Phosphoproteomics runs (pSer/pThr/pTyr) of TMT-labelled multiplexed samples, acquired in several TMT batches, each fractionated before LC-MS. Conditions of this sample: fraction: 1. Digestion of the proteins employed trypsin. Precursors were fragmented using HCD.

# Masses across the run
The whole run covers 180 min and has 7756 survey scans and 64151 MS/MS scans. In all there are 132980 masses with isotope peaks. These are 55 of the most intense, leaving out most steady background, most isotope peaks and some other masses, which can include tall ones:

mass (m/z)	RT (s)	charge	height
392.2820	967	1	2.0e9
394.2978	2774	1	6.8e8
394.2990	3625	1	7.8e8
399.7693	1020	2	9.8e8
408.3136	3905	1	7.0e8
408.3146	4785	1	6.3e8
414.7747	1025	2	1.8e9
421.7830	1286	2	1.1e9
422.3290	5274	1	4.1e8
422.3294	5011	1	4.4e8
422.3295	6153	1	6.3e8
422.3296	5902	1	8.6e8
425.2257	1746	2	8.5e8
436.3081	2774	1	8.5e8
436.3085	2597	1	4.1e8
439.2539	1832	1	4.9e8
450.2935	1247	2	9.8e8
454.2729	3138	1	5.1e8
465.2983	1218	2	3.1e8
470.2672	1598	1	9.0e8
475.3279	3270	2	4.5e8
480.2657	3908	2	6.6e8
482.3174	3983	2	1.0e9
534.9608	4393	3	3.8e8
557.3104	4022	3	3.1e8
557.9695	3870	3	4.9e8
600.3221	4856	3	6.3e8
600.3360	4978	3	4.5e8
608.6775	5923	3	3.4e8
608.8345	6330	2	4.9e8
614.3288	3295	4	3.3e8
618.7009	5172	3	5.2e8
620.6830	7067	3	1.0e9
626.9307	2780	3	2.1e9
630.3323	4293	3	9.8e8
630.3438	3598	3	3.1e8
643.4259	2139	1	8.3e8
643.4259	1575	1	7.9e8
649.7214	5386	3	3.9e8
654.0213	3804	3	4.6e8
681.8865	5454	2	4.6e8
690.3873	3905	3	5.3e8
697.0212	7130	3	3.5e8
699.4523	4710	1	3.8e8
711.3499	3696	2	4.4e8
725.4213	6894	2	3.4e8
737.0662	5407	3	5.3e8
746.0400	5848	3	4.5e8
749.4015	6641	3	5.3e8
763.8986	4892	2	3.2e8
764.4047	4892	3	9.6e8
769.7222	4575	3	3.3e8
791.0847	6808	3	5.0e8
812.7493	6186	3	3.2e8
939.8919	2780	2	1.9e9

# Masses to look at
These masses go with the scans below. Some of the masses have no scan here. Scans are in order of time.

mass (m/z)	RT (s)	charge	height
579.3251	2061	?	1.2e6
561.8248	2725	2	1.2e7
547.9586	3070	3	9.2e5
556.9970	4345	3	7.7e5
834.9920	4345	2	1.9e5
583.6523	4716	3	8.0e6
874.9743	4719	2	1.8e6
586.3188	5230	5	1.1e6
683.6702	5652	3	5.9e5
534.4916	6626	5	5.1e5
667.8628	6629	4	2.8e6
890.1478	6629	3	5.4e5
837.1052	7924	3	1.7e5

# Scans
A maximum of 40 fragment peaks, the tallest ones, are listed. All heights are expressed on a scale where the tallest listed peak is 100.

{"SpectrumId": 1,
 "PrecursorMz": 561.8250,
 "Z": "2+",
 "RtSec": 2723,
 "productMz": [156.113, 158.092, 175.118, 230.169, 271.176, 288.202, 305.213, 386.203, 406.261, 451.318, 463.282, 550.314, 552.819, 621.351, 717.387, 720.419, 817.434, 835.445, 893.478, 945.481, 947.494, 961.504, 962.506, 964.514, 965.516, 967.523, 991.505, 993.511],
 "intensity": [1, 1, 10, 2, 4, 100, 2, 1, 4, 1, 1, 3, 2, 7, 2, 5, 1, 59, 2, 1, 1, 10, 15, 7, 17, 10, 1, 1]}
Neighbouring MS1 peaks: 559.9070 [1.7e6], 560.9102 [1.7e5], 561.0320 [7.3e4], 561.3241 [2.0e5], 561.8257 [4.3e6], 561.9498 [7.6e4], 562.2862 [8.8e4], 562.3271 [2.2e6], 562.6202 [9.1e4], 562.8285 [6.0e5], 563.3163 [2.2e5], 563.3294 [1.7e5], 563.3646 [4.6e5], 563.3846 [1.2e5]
Interpreted peaks: y1 +R (175.118), y2 +I (288.202), y7 (717.387), b1 +[TMTpro]-T (406.261), b2 +G (463.282), b3 +S (550.314), b4 +A (621.351), b5 +V (720.419), b6 +D (835.445), y1-NH3 (158.092), y2-NH3 (271.176), y3-NH3 (386.203), b6-H2O (817.434), p-H2O 2+ (552.819), tag ion (305.213)
Peptide: [TMTpro]-TGSAVDIR
Chance of being right: 99%

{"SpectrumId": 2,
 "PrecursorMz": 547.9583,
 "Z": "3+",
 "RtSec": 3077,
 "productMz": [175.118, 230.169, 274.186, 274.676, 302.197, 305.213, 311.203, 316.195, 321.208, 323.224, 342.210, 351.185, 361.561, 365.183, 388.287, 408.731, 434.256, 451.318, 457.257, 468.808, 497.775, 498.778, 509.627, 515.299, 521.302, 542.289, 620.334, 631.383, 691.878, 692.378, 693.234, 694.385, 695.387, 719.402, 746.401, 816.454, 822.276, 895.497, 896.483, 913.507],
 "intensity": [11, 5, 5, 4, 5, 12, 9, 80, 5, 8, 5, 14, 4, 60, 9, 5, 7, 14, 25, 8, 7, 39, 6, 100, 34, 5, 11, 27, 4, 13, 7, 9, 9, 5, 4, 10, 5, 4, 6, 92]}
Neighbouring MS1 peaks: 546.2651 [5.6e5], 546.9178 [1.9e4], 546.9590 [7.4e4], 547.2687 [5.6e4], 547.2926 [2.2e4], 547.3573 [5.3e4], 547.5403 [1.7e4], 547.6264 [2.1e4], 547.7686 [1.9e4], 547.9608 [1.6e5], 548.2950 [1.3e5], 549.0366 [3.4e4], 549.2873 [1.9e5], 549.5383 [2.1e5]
Interpreted peaks: y1 +R (175.118), y6 (620.334), y7 +V (719.402), y8 +P (816.454), y8 2+ (408.731), y9 +P (913.507), y9 2+ (457.257), b2 2+ +[TMTpro]-SR (274.676), b3 2+ +T[Phospho] (365.183), y9-H2O (895.497), y9-NH3 (896.483), y10-H3PO4 2+ (498.778), b3-H3PO4 (631.383), b3-H3PO4 2+ (316.195), p-H3PO4 3+ (515.299), tag ion (305.213)
Peptide: [TMTpro]-SRT[Phospho]PPVALSSSR
Chance of being right: 95%

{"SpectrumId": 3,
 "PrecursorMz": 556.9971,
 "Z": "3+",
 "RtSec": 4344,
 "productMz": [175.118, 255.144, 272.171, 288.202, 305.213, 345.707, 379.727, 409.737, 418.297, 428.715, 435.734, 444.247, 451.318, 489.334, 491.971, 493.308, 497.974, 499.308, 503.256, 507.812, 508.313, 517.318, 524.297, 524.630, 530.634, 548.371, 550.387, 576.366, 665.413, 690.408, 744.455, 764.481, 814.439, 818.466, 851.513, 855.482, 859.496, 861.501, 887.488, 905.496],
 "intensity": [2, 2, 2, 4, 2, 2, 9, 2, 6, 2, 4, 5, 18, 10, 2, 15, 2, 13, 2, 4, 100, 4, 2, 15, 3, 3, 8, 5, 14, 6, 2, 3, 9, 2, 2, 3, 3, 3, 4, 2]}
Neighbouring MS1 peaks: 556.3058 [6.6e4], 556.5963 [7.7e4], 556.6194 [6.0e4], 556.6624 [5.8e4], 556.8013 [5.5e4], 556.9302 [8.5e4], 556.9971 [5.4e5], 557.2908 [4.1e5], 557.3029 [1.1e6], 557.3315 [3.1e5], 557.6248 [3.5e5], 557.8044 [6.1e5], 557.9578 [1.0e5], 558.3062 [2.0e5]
Interpreted peaks: y1 +K[TMTpro] (451.318), y2 +V (550.387), y3 +D (665.413), y4 +V (764.481), y5 +S (851.513), b1 +[TMTpro]-I (418.297), b2 +A (489.334), b3 +S (576.366), b4 +N (690.408), b5 +Q (818.466), b6 +S (905.496), b6-H2O (887.488), a3 (548.371), tag ion (305.213)
Peptide: [TMTpro]-IASNQSVDVK[TMTpro]
Chance of being right: 99%

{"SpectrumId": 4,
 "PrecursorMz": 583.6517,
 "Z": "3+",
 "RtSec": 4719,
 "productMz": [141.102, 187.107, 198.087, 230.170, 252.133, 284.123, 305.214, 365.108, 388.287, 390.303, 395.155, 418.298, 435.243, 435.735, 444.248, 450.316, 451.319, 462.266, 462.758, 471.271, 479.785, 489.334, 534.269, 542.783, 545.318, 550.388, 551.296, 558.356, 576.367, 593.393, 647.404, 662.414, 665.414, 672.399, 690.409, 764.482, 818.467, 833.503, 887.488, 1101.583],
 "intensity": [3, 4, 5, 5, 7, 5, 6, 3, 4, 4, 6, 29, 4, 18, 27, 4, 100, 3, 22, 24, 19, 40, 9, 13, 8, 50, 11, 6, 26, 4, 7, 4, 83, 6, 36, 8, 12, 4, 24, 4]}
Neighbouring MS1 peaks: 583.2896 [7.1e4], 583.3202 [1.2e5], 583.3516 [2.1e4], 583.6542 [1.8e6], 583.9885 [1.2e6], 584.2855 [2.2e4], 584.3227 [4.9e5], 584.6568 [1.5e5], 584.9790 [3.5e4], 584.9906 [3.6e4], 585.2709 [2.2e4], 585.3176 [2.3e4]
Against scan 3, this peptide measures about 79.96 Da heavier. Recurring here: that scan's b2, b3, b4, b5, y1, y2, y3 and y4.
Interpreted peaks: y1 +K[TMTpro] (451.319), y2 +V (550.388), y3 +D (665.414), y4 +V (764.482), b1 +[TMTpro]-I (418.298), b2 +A (489.334), b3 +S (576.367), b4 +N (690.409), b5 +Q (818.467), y3-H2O (647.404), y5-H3PO4 (833.503), b3-H2O (558.356), b4-H2O (672.399), b6-H3PO4 (887.488), b8-H3PO4 (1101.583), a1 (390.303), a4 (662.414), tag ion (305.214)
Peptide: [TMTpro]-IASNQS[Phospho]VDVK[TMTpro]
Chance of being right: 99%

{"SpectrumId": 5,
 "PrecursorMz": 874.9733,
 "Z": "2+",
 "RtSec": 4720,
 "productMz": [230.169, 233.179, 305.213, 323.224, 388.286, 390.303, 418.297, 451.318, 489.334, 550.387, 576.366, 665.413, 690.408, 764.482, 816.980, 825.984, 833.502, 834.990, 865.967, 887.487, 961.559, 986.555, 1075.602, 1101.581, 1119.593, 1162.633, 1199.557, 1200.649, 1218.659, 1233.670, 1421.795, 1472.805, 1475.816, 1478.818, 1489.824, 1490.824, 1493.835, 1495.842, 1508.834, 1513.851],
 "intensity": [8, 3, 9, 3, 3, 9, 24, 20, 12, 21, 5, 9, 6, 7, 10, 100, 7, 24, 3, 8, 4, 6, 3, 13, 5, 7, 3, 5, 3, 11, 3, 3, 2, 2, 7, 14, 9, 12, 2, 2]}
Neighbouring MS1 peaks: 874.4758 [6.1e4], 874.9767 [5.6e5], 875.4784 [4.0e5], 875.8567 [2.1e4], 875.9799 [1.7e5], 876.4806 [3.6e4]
Same neutral mass as scan 4, in a different charge state and at about the same time. Shared peaks include scan 4's b1, b2, b3, b4, y1, y2, y3 and y4.
Interpreted peaks: y1 +K[TMTpro] (451.318), y2 +V (550.387), y3 +D (665.413), y4 +V (764.482), b1 +[TMTpro]-I (418.297), b2 +A (489.334), b3 +S (576.366), b4 +N (690.408), b8 (1199.557), y5-H3PO4 (833.502), y6-H3PO4 (961.559), y7-H3PO4 (1075.602), y8-H3PO4 (1162.633), y9-H3PO4 (1233.670), b6-H3PO4 (887.487), b7-H3PO4 (986.555), b8-H3PO4 (1101.581), b9-H3PO4 (1200.649), a1 (390.303), p-H3PO4 2+ (825.984), p-H2O 2+ (865.967), tag ion (305.213)
Peptide: [TMTpro]-IASNQS[Phospho]VDVK[TMTpro]
Chance of being right: 99%

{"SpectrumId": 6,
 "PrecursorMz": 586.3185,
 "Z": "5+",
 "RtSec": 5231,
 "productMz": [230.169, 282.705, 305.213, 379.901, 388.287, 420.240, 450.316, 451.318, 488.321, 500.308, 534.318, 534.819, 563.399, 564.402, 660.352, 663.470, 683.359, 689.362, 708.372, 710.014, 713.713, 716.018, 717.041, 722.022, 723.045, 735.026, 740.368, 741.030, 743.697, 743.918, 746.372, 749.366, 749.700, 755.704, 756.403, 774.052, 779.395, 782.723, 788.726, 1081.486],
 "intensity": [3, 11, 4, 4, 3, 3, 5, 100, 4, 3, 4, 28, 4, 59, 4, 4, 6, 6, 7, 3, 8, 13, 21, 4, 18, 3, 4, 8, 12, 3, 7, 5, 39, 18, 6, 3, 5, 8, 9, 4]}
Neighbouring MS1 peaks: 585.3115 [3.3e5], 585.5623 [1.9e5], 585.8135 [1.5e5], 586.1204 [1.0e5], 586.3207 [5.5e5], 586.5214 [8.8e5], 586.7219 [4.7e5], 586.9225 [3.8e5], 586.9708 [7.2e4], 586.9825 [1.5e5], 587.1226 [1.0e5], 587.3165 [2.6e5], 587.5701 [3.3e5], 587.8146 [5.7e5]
Interpreted peaks: y1 +K[TMTpro] (451.318), y2 +L (564.402), y2 2+ (282.705), y3 +V (663.470), y7 2+ (534.318), b1 +[TMTpro]-D (420.240), b3 2+ +K[TMTpro]F (500.308), b13 3+ (722.022), b14 3+ +T (755.704), b15 3+ +V (788.726), b4-H3PO4 2+ (534.819), tag ion (305.213)
Peptide: [TMTpro]-DK[TMTpro]FS[Phospho]PTQDRPESSTVLK[TMTpro]
Chance of being right: 65%

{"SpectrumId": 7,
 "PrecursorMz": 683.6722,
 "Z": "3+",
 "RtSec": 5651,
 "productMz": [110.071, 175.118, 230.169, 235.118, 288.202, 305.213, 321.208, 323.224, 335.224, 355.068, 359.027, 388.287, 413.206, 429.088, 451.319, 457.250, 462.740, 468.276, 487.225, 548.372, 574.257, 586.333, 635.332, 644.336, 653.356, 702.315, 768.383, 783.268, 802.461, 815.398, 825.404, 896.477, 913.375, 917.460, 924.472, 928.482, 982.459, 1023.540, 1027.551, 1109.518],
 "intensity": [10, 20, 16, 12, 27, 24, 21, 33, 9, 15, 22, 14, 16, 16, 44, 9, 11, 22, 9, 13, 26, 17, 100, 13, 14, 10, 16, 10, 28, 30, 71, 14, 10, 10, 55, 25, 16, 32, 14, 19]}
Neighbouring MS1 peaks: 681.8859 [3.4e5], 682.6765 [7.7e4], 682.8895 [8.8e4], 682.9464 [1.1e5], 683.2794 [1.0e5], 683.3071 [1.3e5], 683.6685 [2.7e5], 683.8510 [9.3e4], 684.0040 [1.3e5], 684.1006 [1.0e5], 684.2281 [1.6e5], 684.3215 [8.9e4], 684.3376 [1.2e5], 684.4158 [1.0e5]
Interpreted peaks: y1 +R (175.118), y7 (913.375), b1 +[TMTpro]-Y (468.276), b3 +GQ (653.356), b4 +D (768.383), b5 +G (825.404), b6 +V (924.472), b7 +V (1023.540), y4-H3PO4 (487.225), y5-H3PO4 (574.257), y6-H3PO4 (702.315), y6-NH3 (783.268), y7-H3PO4 (815.398), y8-H3PO4 (928.482), y9-H3PO4 (1027.551), a6 (896.477), tag ion (305.213)
Peptide: [TMTpro]-YGQDGVVILQSS[Phospho]QDR
Chance of being right: 85%
Not ruled out: [TMTpro]-YGQDGVVILQS[Phospho]SQDR, 5%
Localization is not certain.

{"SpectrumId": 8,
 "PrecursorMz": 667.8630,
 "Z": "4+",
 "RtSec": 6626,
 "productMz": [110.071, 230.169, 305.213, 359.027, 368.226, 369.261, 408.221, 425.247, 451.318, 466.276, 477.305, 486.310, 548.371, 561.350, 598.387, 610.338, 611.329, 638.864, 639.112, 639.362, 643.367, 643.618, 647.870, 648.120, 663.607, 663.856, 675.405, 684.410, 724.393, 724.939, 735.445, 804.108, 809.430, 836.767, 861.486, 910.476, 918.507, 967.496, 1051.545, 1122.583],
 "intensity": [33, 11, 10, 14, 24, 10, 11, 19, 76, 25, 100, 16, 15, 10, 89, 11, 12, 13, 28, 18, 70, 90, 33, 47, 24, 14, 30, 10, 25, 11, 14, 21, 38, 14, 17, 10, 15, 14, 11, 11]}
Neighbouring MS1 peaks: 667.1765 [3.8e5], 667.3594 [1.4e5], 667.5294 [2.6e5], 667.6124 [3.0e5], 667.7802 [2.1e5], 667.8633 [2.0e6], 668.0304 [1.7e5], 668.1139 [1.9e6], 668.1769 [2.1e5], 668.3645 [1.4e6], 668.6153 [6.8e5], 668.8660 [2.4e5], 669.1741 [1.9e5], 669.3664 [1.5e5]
Interpreted peaks: y1 +K[TMTpro] (451.318), y2 +F (598.387), y3 +H (735.445), y3 2+ (368.226), y4 2+ +N (425.247), y6 +SD (1051.545), y7 +A (1122.583), y8 2+ +V (611.329), y12 2+ (809.430), b1 2+ +[TMTpro]-K[TMTpro] (369.261), b5 2+ (610.338), b7 2+ +LD (724.393), b11 2+ (910.476), b12 2+ +N (967.496), b3-H3PO4 2+ (477.305), b5-H3PO4 2+ (561.350), b7-H3PO4 2+ (675.405), b8-H3PO4 2+ (724.939), b11-H3PO4 2+ (861.486), b12-H3PO4 2+ (918.507), p-H3PO4 4+ (643.367), p-NH3 4+ (663.607), imm(H) (110.071), tag ion (305.213), p-H3PO4 4+ iso1 (643.618), p-NH3 4+ iso1 (663.856)
Peptide: [TMTpro]-K[TMTpro]FS[Phospho]PALDVASDNHFK[TMTpro]
Chance of being right: 98%

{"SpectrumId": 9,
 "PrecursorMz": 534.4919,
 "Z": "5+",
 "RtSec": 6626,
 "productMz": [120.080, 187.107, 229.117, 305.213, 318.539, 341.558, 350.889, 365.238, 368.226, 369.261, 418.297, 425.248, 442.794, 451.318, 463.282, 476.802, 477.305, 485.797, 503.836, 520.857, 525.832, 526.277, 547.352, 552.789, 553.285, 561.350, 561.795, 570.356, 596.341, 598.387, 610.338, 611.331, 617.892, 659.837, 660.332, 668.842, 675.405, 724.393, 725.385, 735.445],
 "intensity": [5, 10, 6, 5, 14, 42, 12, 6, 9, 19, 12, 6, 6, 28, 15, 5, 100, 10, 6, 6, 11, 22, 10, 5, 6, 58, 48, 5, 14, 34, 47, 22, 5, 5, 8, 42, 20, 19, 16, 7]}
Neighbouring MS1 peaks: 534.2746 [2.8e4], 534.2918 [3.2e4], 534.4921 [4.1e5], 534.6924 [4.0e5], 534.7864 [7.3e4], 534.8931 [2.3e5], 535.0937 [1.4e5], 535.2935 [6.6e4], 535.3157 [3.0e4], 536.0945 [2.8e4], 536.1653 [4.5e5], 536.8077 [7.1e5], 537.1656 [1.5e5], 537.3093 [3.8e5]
Same neutral mass as scan 8, in a different charge state and at about the same time. The peaks in common include scan 8's b5 2+, b7 2+, y1, y2, y3, y3 2+, y4 2+ and y8 2+.
Interpreted peaks: y1 +K[TMTpro] (451.318), y2 +F (598.387), y3 +H (735.445), y3 2+ (368.226), y4 2+ +N (425.248), y6 2+ +SD (526.277), y7 2+ +A (561.795), y8 2+ +V (611.331), y9 2+ +D (668.842), y10 2+ +L (725.385), b1 2+ +[TMTpro]-K[TMTpro] (369.261), b2 2+ +F (442.794), b5 2+ +S[Phospho]PA (610.338), b7 2+ +LD (724.393), y7-H2O 2+ (552.789), y7-NH3 2+ (553.285), y9-H2O 2+ (659.837), y9-NH3 2+ (660.332), b3-H3PO4 2+ (477.305), b4-H3PO4 2+ (525.832), b5-H3PO4 2+ (561.350), b6-H3PO4 2+ (617.892), b7-H3PO4 2+ (675.405), int(LD) (229.117), imm(F) (120.080), tag ion (305.213)
Peptide: [TMTpro]-K[TMTpro]FS[Phospho]PALDVASDNHFK[TMTpro]
Chance of being right: 98%

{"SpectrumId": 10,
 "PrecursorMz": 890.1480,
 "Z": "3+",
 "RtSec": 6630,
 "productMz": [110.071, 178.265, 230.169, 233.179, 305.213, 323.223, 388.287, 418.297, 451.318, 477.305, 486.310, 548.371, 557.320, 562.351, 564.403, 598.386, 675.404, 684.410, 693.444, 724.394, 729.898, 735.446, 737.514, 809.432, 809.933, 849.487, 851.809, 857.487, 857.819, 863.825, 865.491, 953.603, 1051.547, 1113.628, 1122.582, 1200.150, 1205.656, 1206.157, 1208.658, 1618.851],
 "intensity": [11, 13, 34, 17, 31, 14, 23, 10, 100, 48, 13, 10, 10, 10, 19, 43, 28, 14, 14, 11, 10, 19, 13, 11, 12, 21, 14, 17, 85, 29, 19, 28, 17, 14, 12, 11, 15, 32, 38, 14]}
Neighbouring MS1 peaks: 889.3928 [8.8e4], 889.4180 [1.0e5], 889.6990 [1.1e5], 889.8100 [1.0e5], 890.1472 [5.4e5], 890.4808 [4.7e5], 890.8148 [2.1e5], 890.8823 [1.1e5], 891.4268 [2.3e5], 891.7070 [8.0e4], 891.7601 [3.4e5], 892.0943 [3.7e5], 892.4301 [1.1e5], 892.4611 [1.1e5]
Same neutral mass as scan 8, in a different charge state and at about the same time. Shared peaks include that scan's b7 2+, y1, y2, y3, y6 and y7.
Interpreted peaks: y1 +K[TMTpro] (451.318), y2 +F (598.386), y3 +H (735.446), y4 +N (849.487), y6 +SD (1051.547), y7 +A (1122.582), b1 +[TMTpro]-K[TMTpro] (737.514), b7 2+ (724.394), b3-H3PO4 (953.603), b3-H3PO4 2+ (477.305), b7-H3PO4 2+ (675.404), p-H3PO4 3+ (857.487), imm(H) (110.071), tag ion (305.213)
Peptide: [TMTpro]-K[TMTpro]FS[Phospho]PALDVASDNHFK[TMTpro]
Chance of being right: 99%

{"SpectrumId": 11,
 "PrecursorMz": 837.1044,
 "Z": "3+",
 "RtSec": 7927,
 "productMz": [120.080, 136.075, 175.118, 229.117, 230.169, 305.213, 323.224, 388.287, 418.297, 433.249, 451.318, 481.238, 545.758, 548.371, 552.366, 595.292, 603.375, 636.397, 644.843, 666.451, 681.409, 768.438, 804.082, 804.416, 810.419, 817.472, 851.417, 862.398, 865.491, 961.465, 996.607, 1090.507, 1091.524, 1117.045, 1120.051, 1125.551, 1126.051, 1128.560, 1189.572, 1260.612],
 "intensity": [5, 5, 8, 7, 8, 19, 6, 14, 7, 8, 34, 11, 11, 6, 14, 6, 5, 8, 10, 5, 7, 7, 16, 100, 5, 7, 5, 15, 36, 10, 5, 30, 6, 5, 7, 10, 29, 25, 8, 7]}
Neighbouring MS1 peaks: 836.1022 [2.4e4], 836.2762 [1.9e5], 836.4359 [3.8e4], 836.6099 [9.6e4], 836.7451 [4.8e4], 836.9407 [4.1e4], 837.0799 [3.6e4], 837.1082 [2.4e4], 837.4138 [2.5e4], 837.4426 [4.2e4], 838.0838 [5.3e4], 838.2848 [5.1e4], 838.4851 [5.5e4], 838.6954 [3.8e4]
Interpreted peaks: y1 +K[TMTpro] (451.318), y2 +T (552.366), y3 +E (681.409), y4 +S (768.438), y5 +P (865.491), y5 2+ (433.249), b1 +[TMTpro]-I (418.297), b4 +NSY[Phospho] (862.398), b5 +V (961.465), b6 +E (1090.507), b7 +V (1189.572), b8 +A (1260.612), imm(Y) (136.075), tag ion (305.213)
Peptide: [TMTpro]-INSY[Phospho]VEVAVDGLPSETK[TMTpro]
Chance of being right: 98%

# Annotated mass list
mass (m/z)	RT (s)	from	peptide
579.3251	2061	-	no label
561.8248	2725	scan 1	[TMTpro]-TGSAVDIR
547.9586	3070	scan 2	[TMTpro]-SRT[Phospho]PPVALSSSR
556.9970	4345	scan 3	[TMTpro]-IASNQSVDVK[TMTpro]
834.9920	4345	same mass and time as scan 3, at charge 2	[TMTpro]-IASNQSVDVK[TMTpro]
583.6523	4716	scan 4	[TMTpro]-IASNQS[Phospho]VDVK[TMTpro]
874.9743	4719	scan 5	[TMTpro]-IASNQS[Phospho]VDVK[TMTpro]
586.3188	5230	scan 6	[TMTpro]-DK[TMTpro]FS[Phospho]PTQDRPESSTVLK[TMTpro] (uncertain)
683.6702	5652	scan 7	[TMTpro]-YGQDGVVILQSS[Phospho]QDR (site uncertain)
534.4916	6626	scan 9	[TMTpro]-K[TMTpro]FS[Phospho]PALDVASDNHFK[TMTpro]
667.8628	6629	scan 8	[TMTpro]-K[TMTpro]FS[Phospho]PALDVASDNHFK[TMTpro]
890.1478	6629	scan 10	[TMTpro]-K[TMTpro]FS[Phospho]PALDVASDNHFK[TMTpro]
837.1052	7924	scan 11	[TMTpro]-INSY[Phospho]VEVAVDGLPSETK[TMTpro]